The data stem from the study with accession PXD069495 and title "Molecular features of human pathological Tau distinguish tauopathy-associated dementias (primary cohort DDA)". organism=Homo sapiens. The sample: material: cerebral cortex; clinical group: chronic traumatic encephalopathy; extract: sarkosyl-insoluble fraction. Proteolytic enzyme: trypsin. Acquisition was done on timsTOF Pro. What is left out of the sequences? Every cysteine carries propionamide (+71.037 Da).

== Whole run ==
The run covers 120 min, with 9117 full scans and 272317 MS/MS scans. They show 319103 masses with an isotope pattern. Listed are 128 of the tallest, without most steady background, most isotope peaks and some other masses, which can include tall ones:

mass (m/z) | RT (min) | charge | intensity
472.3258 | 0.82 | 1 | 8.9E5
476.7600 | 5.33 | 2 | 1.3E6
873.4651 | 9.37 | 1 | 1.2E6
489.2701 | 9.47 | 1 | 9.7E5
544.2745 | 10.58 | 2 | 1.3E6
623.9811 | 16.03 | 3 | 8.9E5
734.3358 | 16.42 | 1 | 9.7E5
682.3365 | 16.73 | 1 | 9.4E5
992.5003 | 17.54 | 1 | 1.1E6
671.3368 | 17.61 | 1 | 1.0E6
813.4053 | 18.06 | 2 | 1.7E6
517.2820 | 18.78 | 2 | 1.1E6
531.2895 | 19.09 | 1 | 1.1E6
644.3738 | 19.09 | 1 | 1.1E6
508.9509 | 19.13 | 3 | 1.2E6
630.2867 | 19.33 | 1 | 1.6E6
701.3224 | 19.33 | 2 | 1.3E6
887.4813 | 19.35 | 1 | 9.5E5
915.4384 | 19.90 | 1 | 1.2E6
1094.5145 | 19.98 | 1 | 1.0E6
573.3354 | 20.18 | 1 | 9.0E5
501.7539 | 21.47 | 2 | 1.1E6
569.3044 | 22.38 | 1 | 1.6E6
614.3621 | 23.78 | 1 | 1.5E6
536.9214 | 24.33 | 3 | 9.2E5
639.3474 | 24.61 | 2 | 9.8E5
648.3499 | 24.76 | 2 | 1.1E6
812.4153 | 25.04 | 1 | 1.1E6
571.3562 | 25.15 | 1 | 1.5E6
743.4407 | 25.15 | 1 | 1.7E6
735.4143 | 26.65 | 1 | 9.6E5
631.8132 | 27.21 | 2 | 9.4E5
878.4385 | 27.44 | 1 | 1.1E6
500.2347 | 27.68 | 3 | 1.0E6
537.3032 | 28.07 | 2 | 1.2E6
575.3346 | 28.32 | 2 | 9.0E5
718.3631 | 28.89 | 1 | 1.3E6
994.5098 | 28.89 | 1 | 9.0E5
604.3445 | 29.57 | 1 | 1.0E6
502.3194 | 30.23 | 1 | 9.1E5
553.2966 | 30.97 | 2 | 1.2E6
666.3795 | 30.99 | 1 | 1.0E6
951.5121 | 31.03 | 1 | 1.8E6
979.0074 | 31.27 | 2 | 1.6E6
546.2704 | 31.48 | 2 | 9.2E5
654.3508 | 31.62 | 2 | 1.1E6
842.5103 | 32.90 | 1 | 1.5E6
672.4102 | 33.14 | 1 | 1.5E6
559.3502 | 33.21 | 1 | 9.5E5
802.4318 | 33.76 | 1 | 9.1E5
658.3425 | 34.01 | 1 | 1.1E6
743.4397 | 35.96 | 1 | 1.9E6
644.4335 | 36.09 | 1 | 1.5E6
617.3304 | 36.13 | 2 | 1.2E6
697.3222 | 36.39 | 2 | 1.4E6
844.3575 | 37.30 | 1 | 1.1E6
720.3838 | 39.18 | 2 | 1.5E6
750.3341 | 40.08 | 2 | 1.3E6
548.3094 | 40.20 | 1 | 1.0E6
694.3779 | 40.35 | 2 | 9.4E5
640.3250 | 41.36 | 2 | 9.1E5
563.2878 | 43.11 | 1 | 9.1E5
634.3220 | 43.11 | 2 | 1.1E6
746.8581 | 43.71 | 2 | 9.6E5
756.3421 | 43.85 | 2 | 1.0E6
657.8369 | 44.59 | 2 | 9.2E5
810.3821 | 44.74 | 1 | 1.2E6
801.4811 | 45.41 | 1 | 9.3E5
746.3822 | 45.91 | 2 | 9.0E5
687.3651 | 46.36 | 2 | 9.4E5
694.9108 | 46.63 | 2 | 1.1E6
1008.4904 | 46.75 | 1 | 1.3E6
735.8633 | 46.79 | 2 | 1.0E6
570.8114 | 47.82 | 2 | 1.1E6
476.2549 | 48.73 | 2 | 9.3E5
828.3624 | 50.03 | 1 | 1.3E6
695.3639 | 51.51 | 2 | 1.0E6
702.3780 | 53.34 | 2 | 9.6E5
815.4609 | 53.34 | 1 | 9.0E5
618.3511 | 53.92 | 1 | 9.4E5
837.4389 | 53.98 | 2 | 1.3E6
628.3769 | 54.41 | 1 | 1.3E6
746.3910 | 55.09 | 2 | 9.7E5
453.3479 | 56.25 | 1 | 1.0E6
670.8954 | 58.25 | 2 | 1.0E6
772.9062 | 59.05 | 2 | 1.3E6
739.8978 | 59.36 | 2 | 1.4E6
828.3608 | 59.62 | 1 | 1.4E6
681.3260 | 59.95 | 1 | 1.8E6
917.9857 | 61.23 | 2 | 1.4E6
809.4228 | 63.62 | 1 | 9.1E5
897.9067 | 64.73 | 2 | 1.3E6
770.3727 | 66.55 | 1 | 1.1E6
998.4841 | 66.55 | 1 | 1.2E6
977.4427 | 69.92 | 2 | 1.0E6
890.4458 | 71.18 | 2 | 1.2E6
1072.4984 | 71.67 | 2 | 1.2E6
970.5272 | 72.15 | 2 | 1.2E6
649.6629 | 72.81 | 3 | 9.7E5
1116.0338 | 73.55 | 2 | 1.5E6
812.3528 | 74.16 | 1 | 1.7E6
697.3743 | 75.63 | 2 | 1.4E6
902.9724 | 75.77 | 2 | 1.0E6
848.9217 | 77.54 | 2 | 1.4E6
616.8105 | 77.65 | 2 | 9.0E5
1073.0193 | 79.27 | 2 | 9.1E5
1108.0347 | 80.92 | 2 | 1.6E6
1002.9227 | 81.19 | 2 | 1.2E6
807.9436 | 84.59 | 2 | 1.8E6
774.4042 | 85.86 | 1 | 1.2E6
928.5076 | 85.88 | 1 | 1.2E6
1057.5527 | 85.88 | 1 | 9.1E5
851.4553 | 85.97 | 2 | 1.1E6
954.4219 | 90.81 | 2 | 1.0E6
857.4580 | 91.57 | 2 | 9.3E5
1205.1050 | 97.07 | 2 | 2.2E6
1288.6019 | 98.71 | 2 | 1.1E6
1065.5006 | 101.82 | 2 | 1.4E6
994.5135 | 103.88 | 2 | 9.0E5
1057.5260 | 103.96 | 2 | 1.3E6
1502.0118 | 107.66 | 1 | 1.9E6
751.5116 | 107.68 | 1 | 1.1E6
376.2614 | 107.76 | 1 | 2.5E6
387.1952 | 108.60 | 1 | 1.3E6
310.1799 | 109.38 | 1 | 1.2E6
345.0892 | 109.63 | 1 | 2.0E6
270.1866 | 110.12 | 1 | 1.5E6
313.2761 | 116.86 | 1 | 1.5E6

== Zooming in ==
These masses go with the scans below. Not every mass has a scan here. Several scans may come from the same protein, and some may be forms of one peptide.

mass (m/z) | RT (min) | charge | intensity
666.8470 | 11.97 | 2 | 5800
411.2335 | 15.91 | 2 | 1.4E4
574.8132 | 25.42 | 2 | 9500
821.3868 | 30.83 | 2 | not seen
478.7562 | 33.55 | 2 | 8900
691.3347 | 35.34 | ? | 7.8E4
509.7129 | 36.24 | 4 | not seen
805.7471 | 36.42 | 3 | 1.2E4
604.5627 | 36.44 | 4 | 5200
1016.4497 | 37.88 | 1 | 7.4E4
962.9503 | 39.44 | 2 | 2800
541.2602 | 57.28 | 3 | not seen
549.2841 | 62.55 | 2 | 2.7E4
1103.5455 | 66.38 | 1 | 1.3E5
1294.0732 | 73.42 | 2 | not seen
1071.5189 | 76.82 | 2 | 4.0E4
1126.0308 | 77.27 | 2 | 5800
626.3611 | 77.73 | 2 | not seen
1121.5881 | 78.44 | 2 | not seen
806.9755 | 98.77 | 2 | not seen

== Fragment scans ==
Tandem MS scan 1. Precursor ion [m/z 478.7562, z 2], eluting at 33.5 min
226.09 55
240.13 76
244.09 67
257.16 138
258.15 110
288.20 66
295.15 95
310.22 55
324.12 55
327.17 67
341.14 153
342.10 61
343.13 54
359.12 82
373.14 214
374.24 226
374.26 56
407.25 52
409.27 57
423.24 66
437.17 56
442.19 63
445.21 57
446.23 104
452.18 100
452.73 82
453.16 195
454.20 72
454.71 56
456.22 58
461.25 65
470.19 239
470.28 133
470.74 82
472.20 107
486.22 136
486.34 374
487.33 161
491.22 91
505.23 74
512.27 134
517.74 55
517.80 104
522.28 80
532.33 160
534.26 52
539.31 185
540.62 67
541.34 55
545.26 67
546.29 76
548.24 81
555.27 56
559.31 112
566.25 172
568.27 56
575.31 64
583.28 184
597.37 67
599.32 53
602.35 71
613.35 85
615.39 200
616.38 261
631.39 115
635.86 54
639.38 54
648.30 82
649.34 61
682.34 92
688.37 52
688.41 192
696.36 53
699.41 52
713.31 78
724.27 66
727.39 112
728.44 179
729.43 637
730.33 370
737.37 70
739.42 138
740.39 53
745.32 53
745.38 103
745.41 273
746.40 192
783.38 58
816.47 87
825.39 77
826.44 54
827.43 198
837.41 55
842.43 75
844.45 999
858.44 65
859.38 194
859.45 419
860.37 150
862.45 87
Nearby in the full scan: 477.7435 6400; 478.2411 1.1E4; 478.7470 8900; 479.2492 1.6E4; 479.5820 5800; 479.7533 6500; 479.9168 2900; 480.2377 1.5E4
Assigned peaks: y3 +VQK at 374.24 | y4 +I at 487.33 | y5 +E at 616.38 | y6 +E at 745.41 | y7 +N at 859.45 | b3 +PNE at 341.14 | b4 +E at 470.19 | b5 +I at 583.28 | b6 +V at 682.34 | y2-H2O at 257.16 | y2-NH3 at 258.15 | y6-H2O at 727.39 | y7-NH3 at 842.43 | b3-NH3 at 324.12 | b4-H2O at 452.18 | b4-NH3 at 453.16 | b5-NH3 at 566.25 | a4 at 442.19 | internal NEE at 373.14 | internal NEEI at 486.22
Match: PNEEIVQK
Estimated probability: 99%
Source protein: Protein SON (SON, P18583)

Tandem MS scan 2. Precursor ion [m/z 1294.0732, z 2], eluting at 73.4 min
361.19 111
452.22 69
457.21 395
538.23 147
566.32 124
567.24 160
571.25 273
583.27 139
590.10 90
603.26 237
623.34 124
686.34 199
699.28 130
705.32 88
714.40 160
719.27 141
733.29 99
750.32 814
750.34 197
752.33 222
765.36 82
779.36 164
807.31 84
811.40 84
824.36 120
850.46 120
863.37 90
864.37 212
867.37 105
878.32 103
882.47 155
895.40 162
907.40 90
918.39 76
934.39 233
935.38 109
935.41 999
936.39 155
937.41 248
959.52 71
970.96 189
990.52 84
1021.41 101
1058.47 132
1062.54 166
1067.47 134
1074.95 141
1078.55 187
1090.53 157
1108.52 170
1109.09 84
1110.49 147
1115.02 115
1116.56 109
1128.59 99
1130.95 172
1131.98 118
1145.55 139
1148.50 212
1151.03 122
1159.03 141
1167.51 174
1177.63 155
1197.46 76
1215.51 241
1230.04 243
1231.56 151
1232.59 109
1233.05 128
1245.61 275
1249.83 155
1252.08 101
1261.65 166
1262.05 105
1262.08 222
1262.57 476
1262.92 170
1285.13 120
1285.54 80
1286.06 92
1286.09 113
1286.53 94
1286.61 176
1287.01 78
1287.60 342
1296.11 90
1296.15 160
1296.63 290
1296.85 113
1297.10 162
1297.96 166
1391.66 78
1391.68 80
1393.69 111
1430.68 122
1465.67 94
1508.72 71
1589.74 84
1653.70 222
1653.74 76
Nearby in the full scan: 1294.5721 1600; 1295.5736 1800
Assigned peaks: none
Match: unknown

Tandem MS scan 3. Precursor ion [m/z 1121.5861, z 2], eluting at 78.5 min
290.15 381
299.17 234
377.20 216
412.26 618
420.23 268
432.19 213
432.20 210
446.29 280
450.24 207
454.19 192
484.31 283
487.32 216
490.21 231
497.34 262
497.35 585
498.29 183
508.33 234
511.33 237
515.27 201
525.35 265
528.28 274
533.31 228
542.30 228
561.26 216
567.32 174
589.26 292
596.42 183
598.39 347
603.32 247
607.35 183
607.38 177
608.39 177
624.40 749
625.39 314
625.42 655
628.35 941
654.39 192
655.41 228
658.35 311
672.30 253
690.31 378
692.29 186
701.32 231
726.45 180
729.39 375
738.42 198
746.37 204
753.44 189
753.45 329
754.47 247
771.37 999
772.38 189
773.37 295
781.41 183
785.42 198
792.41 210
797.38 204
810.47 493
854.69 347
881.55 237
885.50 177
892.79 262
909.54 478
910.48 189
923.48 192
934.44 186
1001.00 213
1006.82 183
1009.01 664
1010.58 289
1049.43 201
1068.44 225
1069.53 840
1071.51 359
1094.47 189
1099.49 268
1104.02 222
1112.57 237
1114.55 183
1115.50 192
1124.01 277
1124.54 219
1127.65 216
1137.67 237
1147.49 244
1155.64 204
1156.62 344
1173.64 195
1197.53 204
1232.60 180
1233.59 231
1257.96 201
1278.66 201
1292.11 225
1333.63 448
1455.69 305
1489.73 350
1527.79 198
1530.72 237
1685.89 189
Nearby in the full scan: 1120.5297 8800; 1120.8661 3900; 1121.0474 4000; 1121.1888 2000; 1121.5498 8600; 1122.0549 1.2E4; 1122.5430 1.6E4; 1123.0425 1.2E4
Assigned peaks: y3 +WSK at 420.23 | y4 +I at 533.31 | y9 at 1069.53 | y10 +Y at 1232.60 | y11 +T at 1333.63 | y13 +GV at 1489.73 | b4 at 412.26 | b5 +L at 525.35 | b6 +V at 624.40 | b7 +E at 753.45 | b8 +G at 810.47 | b9 +V at 909.54 | b10 +T at 1010.58 | b11 +Y at 1173.64 | b6-NH3 at 607.38 | b11-H2O at 1155.64 | b11-NH3 at 1156.62 | a6 at 596.42 | a9 at 881.55 | parent-H2O^2 at 1112.57 | internal LQG at 299.17
Match: ILQGLVEGVTYPACHGIWSK
Estimated probability: 99%
Source protein: Vesicular glutamate transporter 1 (SLC17A7, Q9P2U7) (or a close relative)

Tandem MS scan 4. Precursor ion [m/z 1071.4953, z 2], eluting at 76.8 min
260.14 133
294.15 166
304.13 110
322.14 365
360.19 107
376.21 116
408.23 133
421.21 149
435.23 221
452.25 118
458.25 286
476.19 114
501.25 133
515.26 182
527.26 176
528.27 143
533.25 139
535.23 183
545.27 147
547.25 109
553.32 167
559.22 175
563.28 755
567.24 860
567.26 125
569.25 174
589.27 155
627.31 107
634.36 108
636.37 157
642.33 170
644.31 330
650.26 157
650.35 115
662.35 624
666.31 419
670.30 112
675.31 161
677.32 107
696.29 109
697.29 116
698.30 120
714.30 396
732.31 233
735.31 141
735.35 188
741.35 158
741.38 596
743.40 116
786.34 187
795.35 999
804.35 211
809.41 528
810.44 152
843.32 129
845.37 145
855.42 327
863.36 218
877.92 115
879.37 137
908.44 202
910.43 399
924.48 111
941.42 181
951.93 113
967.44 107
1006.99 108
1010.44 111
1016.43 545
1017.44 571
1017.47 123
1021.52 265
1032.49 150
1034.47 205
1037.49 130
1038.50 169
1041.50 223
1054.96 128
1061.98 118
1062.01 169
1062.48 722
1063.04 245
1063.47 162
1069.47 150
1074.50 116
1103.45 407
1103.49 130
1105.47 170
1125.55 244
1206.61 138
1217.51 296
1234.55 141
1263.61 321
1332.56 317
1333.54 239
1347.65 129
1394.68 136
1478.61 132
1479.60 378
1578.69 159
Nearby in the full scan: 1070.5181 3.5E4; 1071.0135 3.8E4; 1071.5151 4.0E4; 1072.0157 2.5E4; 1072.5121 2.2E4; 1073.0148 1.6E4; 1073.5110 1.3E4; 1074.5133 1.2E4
Assigned peaks: y2 +M(ox)K at 294.15 | y5 +GES at 567.24 | y6 +V at 666.31 | y7 +E at 795.35 | y8 +I at 908.44 | y9 +L at 1021.52 | y11 +NA at 1206.61 | y12 +G at 1263.61 | y19^2 at 1006.99 | b7 at 732.31 | b8 +F at 879.37 | b12 at 1234.55 | b13 +I at 1347.65 | y18-H2O^2 at 941.42 | b7-H2O at 714.30 | b11-H2O at 1103.45 | b12-NH3 at 1217.51 | parent-H2O^2 at 1062.48
Match: ELGEDSTFGNALIEVGESM(ox)K
Estimated probability: 99%
Source protein: Endophilin-A3 (SH3GL3, Q99963)
Likely interfering peptide: SSFLQVFNNSPDESSYYR, 2+, precursor 1070.49. Ions: b3 at 322.14 | b4 at 435.23 | b5 at 563.28 | b6 at 662.35 | y5 at 675.31 | y6 at 804.35 | b7 at 809.41 | y8 at 1016.43 | y12 at 1478.61

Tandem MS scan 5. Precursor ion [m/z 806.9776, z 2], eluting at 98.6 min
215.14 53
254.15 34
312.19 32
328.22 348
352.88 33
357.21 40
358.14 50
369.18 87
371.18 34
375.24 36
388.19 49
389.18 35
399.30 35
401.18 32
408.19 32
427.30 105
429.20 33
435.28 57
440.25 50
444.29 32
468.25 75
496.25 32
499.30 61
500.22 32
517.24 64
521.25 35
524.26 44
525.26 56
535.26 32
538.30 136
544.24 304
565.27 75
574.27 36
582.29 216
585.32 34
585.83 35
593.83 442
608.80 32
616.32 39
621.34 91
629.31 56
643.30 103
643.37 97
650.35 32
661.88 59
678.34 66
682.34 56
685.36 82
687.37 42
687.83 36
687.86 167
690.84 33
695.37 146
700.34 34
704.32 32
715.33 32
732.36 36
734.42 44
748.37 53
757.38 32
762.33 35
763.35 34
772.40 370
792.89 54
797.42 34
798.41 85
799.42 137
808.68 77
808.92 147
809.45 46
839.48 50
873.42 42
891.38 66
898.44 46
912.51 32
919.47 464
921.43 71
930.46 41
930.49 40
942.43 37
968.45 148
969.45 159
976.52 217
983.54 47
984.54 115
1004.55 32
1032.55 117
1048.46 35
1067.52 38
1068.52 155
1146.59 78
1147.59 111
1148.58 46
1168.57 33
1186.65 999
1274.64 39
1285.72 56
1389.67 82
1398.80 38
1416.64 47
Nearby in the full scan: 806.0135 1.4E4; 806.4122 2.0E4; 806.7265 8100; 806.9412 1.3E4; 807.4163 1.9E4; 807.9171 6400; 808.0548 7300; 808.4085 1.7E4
Assigned peaks: y3 +FLR at 435.28 | y5 +AD at 621.34 | y6 +I at 734.42 | y9 +GGQ at 976.52 | y11 +PI at 1186.65 | y11^2 at 593.83 | y12 +V at 1285.72 | y12^2 at 643.37 | y13 +I at 1398.80 | b2 +TI at 215.14 | b3 +I at 328.22 | b4 +V at 427.30 | y11-NH3^2 at 585.32 | a4 at 399.30
Match: TIIVPIGGQIADFLR
Estimated probability: 99%
Source protein: Vesicular glutamate transporter 1 (SLC17A7, Q9P2U7) (or a close relative)

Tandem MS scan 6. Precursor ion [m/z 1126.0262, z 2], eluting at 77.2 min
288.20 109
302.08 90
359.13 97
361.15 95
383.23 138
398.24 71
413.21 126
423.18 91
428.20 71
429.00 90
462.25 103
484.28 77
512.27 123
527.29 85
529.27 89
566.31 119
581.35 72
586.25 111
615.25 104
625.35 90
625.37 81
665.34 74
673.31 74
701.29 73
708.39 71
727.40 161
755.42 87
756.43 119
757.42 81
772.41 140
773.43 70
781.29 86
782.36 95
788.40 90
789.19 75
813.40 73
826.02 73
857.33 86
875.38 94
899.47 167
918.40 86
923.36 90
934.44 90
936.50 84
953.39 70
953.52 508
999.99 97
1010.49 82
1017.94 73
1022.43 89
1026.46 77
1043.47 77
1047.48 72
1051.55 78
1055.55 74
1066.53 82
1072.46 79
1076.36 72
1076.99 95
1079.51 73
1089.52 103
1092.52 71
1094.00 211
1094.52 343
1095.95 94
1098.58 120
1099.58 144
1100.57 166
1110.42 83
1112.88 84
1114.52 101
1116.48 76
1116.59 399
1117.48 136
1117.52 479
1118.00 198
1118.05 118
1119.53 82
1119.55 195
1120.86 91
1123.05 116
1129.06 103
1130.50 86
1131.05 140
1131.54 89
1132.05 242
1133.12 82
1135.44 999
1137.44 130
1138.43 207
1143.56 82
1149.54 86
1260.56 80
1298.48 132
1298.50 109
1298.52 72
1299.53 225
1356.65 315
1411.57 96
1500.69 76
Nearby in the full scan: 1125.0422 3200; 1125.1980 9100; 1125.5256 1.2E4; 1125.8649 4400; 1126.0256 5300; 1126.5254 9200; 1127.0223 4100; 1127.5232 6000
Assigned peaks: y3 +EM(ox)K at 423.18 | y4 +Y at 586.25 | y5 +D at 701.29 | y8 +PYC at 1135.44 | y9 +Y at 1298.50 | y10 +L at 1411.57 | b4 at 383.23 | b5 +E at 512.27 | b6 +L at 625.35 | b9 +TNL at 953.52 | b10 +Y at 1116.59 | y6-H2O at 857.33 | b7-H2O at 708.39 | b9-NH3 at 936.50 | b10-H2O at 1098.58 | b10-NH3 at 1099.58 | a5 at 484.28 | parent-NH3^2 at 1117.52
Match: VPSVELTNLYPYCDYEM(ox)K
Estimated probability: 99%
Source protein: Integrin beta-4 (ITGB4, P16144)

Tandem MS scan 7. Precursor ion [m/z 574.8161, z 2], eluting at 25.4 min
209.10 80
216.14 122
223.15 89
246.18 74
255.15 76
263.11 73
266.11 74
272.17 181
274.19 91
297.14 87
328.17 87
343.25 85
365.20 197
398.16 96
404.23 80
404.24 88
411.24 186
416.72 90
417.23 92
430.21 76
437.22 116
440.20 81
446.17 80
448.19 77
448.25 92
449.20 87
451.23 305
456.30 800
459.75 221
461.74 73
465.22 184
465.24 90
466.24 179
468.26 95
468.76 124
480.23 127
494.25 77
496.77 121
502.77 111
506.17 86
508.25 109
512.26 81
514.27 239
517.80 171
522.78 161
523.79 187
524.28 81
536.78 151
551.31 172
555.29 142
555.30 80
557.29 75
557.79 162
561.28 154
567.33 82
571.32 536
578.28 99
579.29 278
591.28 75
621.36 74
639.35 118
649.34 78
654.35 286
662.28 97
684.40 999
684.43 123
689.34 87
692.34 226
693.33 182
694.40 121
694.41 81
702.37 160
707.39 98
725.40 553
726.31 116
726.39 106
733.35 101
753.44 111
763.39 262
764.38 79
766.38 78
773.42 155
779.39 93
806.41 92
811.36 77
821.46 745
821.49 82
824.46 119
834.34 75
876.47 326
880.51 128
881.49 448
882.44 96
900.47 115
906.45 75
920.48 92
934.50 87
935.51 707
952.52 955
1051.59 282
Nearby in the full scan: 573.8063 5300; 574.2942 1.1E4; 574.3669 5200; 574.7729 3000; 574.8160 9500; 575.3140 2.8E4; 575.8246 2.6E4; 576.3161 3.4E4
Assigned peaks: y2 +PR at 272.17 | y4 +IA at 456.30 | y5 +D at 571.32 | y6 +L at 684.40 | y7 +H at 821.46 | y7^2 at 411.24 | y8 +N at 935.51 | y8^2 at 468.26 | b3 +NVN at 328.17 | b4 +H at 465.22 | b6 +LD at 693.33 | b7 +I at 806.41 | y8-NH3^2 at 459.75 | b4-NH3 at 448.19 | b5-NH3 at 561.28 | a4 at 437.22
Match: NVNHLDIAPR
Estimated probability: 99%
Source protein: Vesicular glutamate transporter 1 (SLC17A7, Q9P2U7) (or a close relative)

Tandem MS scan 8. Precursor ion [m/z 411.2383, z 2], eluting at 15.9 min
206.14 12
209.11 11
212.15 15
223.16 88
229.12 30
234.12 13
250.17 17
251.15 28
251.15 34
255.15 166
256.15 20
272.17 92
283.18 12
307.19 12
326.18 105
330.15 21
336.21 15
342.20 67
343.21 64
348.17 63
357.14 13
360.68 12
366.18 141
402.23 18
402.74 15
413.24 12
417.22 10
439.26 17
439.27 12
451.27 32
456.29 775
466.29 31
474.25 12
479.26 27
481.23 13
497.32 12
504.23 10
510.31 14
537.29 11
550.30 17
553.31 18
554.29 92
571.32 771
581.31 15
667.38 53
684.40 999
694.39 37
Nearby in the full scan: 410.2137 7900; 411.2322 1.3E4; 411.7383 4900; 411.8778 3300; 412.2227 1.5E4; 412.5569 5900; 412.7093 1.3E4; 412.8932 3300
Against scan 7, this peptide measures about 327.16 Da lighter. Recurring here: scan 7's y2, y4, y5 and y6. Moved by the same mass: that scan's b6 to 366.18 (b3 here), b7 to 479.26 (b4 here).
Assigned peaks: y2 +PR at 272.17 | y3 +A at 343.21 | y4 +I at 456.29 | y5 +D at 571.32 | y6 +L at 684.40 | b2 +HL at 251.15 | b3 +D at 366.18 | b4 +I at 479.26 | b5 +A at 550.30 | y2-NH3 at 255.15 | y3-NH3 at 326.18 | y4-NH3 at 439.27 | y5-H2O at 553.31 | y5-NH3 at 554.29 | y6-NH3 at 667.38 | b3-H2O at 348.17 | a2 at 223.16 | parent-H2O^2 at 402.23 | internal LD at 229.12 | internal LDI at 342.20 | internal LDIA at 413.24
Match: HLDIAPR
Estimated probability: 99%
Source protein: Vesicular glutamate transporter 1 (SLC17A7, Q9P2U7) (or a close relative)

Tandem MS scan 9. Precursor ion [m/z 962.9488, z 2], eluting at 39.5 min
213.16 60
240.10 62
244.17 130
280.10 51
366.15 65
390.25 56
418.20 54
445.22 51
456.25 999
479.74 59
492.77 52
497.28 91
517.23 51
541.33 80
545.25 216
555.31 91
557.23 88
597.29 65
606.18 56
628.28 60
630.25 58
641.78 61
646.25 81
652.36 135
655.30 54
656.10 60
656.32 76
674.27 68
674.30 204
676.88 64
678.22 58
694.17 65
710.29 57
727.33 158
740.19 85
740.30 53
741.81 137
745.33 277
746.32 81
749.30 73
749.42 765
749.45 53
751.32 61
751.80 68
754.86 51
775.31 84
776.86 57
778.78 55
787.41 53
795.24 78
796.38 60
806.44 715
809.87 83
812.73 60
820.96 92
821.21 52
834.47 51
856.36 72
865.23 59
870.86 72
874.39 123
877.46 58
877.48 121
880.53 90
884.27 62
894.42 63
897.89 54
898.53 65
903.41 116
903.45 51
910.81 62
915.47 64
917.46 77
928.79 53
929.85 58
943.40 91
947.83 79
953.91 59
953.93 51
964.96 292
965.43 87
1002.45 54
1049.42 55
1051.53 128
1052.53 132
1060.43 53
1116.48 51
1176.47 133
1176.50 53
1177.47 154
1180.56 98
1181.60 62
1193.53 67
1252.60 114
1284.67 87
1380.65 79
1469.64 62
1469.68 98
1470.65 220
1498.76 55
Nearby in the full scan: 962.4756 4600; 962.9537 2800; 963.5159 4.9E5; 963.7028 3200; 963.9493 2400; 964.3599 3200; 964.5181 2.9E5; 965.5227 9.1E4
Assigned peaks: y2 +PK at 244.17 | y4 +PD at 456.25 | y5 +V at 555.31 | y6 +P at 652.36 | y7 +P at 749.42 | y8 +G at 806.44 | y9 +A at 877.48 | y10 +C at 1051.53 | y11 +E at 1180.56 | y13 +EA at 1380.65 | y14^2 +Q at 754.86 | b5 at 545.25 | b6 +E at 674.30 | b7 +A at 745.33 | b8 +E at 874.39 | b11 +CAG at 1176.47 | b14 +PPV at 1469.64 | y15-H2O^2 at 796.38 | b7-H2O at 727.33 | b8-H2O at 856.36 | parent-H2O^2 at 953.93 | y10 M+1 at 1052.53 | b11 M+1 at 1177.47
Match: VTDTQEAECAGPPVPDPK
Estimated probability: 99%
Source protein: Tetratricopeptide repeat protein 1 (TTC1, Q99614)

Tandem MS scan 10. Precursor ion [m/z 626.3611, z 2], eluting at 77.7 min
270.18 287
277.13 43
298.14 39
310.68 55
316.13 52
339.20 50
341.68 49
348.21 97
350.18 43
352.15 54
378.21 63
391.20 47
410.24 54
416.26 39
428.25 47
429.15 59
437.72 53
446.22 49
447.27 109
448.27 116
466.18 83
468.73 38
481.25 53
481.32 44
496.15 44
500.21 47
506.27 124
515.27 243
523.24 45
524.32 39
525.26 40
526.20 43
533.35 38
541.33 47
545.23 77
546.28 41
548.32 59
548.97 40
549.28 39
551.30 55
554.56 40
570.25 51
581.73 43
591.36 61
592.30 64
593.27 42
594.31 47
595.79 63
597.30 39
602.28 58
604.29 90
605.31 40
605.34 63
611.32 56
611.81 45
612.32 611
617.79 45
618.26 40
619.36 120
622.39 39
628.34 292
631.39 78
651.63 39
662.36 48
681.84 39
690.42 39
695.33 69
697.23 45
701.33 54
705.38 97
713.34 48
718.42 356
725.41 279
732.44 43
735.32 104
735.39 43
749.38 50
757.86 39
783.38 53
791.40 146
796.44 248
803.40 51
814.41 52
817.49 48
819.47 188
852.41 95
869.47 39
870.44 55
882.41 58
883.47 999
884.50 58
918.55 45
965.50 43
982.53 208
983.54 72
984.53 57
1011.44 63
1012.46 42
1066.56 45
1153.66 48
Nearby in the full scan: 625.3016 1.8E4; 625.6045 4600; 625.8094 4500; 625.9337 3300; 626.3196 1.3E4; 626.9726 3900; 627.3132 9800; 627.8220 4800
Assigned peaks: y3 +LVM(ox) at 378.21 | y4 +H at 515.27 | y5 +P at 612.32 | y6 +L at 725.41 | y7 +A at 796.44 | y8 +S at 883.47 | y10^2 +LV at 548.32 | b3 +VGL at 270.18 | y7-CH4SO at 732.44 | y8-CH4SO at 819.47 | y9-CH4SO at 918.55 | internal PHLV at 447.27
Match: VGLVSALPHLVM(ox)
Estimated probability: 95%
Source protein: Vesicular glutamate transporter 1 (SLC17A7, Q9P2U7)

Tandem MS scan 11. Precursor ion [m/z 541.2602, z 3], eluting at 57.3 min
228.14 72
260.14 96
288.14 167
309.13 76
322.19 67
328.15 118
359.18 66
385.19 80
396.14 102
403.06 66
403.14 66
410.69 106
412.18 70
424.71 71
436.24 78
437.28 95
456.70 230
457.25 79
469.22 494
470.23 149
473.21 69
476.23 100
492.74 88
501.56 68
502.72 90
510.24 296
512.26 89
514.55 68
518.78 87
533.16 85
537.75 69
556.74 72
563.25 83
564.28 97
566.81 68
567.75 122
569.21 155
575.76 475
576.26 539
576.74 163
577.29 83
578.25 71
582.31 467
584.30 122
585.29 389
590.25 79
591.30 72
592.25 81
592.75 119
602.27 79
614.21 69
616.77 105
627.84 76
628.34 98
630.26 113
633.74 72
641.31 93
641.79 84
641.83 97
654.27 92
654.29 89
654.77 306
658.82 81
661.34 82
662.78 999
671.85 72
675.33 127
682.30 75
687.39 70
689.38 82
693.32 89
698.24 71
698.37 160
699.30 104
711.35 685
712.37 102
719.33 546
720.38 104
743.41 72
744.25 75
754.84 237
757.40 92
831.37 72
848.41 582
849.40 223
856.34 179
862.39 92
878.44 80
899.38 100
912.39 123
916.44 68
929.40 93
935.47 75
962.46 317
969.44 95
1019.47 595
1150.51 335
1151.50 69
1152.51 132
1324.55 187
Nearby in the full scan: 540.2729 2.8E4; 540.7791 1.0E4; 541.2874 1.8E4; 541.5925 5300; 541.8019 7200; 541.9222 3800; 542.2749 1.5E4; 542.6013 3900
Assigned peaks: y3 +YMR at 469.22 | y4 +L at 582.31 | y5 +E at 711.35 | y6 +H at 848.41 | y6^2 at 424.71 | y7 +N at 962.46 | y8 +G at 1019.47 | y8^2 at 510.24 | y9 +M at 1150.51 | y9^2 at 575.76 | y10 +C at 1324.55 | y10^2 at 662.78 | y11^2 +L at 719.33 | y12^2 +A at 754.84 | b11^2 at 658.82 | y6-NH3 at 831.37 | y7-NH3^2 at 473.21 | y10-NH3^2 at 654.27 | b5-H2O at 585.29 | internal LC at 288.14 | internal GNH at 309.13 | y9^2 M+1 at 576.26
Match: LALCMGNHELYMR
Estimated probability: 99%
Source protein: Moesin (MSN, P26038) (or a close relative)

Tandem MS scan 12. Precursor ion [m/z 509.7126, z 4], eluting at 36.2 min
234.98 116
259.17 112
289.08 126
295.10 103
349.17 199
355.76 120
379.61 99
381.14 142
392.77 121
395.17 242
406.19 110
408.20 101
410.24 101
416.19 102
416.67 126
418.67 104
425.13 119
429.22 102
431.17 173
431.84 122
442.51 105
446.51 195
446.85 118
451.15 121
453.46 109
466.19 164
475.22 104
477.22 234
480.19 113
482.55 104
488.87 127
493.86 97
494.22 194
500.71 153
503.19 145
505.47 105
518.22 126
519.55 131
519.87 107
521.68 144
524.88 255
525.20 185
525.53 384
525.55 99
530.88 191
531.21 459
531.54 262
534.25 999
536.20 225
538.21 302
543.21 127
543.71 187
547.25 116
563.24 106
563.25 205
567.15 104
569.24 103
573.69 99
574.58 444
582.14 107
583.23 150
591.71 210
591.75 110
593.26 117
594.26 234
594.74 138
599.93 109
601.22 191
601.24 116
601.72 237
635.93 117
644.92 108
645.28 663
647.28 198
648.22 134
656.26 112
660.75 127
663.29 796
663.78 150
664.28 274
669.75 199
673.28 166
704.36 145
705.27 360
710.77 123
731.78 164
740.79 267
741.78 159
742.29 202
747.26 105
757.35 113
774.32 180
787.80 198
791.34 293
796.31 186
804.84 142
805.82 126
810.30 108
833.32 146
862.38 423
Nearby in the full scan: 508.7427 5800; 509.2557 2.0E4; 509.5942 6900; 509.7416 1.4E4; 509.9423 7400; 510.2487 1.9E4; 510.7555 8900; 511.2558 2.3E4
Assigned peaks: none
Match: no reliable match

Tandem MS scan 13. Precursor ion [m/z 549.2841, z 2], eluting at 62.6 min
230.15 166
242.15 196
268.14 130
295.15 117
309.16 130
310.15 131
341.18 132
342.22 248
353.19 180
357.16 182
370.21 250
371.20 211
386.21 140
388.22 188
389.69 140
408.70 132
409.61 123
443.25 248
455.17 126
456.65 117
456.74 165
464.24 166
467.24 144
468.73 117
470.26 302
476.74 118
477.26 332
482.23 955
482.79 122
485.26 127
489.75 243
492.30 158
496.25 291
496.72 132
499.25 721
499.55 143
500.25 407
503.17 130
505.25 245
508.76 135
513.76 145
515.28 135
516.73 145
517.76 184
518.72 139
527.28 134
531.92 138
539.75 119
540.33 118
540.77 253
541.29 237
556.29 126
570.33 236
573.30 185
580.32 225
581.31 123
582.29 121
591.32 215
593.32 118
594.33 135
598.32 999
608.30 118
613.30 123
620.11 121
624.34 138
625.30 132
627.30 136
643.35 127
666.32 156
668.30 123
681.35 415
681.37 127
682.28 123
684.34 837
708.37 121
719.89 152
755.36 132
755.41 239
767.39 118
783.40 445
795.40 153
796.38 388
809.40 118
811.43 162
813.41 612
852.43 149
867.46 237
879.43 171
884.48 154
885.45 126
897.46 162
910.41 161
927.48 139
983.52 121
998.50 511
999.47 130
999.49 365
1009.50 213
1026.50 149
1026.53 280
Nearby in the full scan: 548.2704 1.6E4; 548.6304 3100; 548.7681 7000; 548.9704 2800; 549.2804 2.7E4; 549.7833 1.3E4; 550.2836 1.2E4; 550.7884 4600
Assigned peaks: none
Match: unknown

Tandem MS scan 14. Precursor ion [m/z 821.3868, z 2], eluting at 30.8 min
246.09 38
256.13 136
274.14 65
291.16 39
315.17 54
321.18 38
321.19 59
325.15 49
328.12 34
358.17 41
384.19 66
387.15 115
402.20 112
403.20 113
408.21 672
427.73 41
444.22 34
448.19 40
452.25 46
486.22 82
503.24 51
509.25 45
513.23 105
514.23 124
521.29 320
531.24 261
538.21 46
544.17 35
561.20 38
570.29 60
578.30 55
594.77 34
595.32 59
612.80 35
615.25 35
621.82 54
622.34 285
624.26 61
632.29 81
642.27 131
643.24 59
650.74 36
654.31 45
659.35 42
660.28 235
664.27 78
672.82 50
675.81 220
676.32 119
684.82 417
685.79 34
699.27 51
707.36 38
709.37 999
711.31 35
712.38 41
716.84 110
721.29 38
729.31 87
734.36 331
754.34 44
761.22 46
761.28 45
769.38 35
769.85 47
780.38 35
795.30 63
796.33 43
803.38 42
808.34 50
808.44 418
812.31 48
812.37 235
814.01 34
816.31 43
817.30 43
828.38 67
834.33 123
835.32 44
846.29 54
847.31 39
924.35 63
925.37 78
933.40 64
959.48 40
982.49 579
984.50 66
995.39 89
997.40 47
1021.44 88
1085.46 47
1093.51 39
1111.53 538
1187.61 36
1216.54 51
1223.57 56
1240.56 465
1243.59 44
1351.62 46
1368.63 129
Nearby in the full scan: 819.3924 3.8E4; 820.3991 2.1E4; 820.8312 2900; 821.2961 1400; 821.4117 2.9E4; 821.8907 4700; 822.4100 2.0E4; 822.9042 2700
Assigned peaks: y3 +SSK at 321.18 | y4 +S at 408.21 | y5 +I at 521.29 | y6 +T at 622.34 | y7 +S at 709.37 | y8 +V at 808.44 | y9 +C at 982.49 | y10 +E at 1111.53 | y11 +E at 1240.56 | y12 +Q at 1368.63 | y12^2 at 684.82 | y13^2 +V at 734.36 | b3 +SSV at 274.14 | b4 +Q at 402.20 | b5 +E at 531.24 | b6 +E at 660.28 | b7 +C at 834.33 | b8 +V at 933.40 | y10-H2O at 1093.51 | y12-H2O^2 at 675.81 | b3-H2O at 256.13 | b4-H2O at 384.19 | b5-H2O at 513.23 | b6-H2O at 642.27 | b7-H2O at 816.31 | b7-NH3 at 817.30 | b11-H2O at 1216.54 | a5 at 503.24 | a6 at 632.29 | parent-H2O^2 at 812.37 | internal SVQ at 315.17 | internal QEE at 387.15 | internal VQEE at 486.22
Match: SSVQEECVSTISSSK
Estimated probability: 99%
Source protein: tRNA methyltransferase 10 homolog C (TRMT10C, Q7L0Y3)

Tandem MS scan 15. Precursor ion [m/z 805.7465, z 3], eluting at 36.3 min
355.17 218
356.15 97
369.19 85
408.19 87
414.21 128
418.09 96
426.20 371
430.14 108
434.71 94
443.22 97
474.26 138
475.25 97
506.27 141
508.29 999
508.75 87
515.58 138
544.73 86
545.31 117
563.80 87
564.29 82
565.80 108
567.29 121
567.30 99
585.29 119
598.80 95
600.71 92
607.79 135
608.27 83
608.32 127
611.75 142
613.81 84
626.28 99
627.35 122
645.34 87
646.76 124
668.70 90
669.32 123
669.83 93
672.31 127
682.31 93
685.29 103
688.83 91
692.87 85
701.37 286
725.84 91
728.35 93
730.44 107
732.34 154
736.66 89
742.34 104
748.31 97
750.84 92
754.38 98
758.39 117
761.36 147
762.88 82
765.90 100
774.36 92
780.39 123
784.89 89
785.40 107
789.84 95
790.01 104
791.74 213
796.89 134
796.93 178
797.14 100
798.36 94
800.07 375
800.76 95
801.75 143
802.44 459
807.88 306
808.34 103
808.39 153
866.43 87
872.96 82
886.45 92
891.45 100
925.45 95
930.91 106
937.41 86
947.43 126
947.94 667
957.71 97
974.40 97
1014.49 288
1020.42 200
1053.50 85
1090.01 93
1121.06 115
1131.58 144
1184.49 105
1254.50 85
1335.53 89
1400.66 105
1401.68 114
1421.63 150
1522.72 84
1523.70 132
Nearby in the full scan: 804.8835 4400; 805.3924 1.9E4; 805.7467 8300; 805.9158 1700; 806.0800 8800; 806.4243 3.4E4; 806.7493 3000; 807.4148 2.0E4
Assigned peaks: y7 at 802.44 | y9^2 +GR at 508.29 | y10^2 +D at 565.80 | y13^2 +LSA at 701.37 | y14^2 +E at 765.90 | y16^2 +TL at 872.96 | b3 +RQE at 414.21 | b8^2 at 443.22 | b9 +E at 1014.49 | b10^2 +L at 564.29 | b13 +SAD at 1400.66 | b21^2 at 1121.06 | y7-NH3 at 785.40 | y13-NH3^2 at 692.87 | b8-NH3^2 at 434.71 | b11-H2O^2 at 598.80 | parent-NH3^3 at 800.07
Match: RQEGAETLELSADGRPVTTQTR
Estimated probability: 90%
Source protein: Vesicular glutamate transporter 1 (SLC17A7, Q9P2U7)

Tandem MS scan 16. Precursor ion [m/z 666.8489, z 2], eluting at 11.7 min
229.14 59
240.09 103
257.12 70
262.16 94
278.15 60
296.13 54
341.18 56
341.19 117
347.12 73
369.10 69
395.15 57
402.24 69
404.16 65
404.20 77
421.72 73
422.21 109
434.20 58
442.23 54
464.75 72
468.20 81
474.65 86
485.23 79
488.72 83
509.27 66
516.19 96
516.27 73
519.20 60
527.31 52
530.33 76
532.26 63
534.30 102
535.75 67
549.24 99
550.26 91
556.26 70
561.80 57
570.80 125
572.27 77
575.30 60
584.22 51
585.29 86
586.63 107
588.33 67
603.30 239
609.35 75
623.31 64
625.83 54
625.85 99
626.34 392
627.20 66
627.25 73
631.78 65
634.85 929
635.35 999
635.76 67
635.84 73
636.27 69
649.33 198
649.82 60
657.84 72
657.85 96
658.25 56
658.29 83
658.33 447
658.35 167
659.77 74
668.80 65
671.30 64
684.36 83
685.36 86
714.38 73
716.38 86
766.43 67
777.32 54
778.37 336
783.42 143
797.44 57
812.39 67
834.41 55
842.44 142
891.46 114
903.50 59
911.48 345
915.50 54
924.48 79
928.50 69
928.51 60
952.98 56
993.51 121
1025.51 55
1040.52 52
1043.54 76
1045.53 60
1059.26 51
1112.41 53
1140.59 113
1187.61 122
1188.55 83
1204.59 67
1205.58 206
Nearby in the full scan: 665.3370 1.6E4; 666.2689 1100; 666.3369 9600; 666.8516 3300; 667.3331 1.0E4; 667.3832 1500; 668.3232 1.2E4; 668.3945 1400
Assigned peaks: y3 +QM(ox)K at 422.21 | y4 +Q at 550.26 | y5 +V at 649.33 | y6 +E at 778.37 | y7 +I at 891.46 | y10 +PDT at 1204.59 | b3 +KPD at 341.18 | b4 +T at 442.23 | b6 +IE at 684.36 | b7 +V at 783.42 | b8 +Q at 911.48 | y3-H2O at 404.20 | y6-CH4SO at 714.38 | y8-CH4SO at 928.51 | y9-CH4SO at 1043.54 | y10-CH4SO at 1140.59 | b10-NH3^2 at 585.29 | parent-CH4SO^2 at 634.85 | parent-H2O^2 at 657.84 | parent-NH3^2 at 658.33 | parent-CH4SO^2 M+1 at 635.35
Match: KPDTIEVQQM(ox)K
Estimated probability: 99%
Source protein: Moesin (MSN, P26038) (or a close relative)

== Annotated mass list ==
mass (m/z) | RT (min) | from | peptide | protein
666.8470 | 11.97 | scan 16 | KPDTIEVQQM(ox)K | MSN (or a close relative)
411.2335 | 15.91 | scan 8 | HLDIAPR | SLC17A7 (or a close relative)
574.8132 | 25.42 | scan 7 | NVNHLDIAPR | SLC17A7 (or a close relative)
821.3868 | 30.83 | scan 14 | SSVQEECVSTISSSK | TRMT10C
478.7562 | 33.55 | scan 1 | PNEEIVQK | SON
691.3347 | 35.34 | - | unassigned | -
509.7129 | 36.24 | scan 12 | unassigned | -
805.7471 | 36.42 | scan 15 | RQEGAETLELSADGRPVTTQTR | SLC17A7
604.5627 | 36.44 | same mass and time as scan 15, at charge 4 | RQEGAETLELSADGRPVTTQTR | SLC17A7
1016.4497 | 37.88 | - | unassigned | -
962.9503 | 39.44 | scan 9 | VTDTQEAECAGPPVPDPK | TTC1
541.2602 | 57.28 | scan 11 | LALCMGNHELYMR | MSN (or a close relative)
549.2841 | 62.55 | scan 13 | unassigned | -
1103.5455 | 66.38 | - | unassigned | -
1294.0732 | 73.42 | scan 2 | unassigned | -
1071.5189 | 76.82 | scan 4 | ELGEDSTFGNALIEVGESM(ox)K | SH3GL3
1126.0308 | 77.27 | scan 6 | VPSVELTNLYPYCDYEM(ox)K | ITGB4
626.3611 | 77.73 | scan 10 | VGLVSALPHLVM(ox) | SLC17A7
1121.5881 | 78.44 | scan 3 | ILQGLVEGVTYPACHGIWSK | SLC17A7 (or a close relative)
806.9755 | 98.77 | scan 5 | TIIVPIGGQIADFLR | SLC17A7 (or a close relative)

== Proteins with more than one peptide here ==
- Scans 3, 5, 7, 8, 10 and 15: 6 peptides of Vesicular glutamate transporter 1 (SLC17A7, Q9P2U7). These scans cover residues 26-47, 177-196, 340-366 and 423-432 of its 560 residues. 4 of the peptides could also come from a close relative.
- Scans 11 and 16: 2 peptides of Moesin (MSN, P26038). These scans cover residues 281-293 and 296-306 of its 577 residues. Each could also come from a close relative.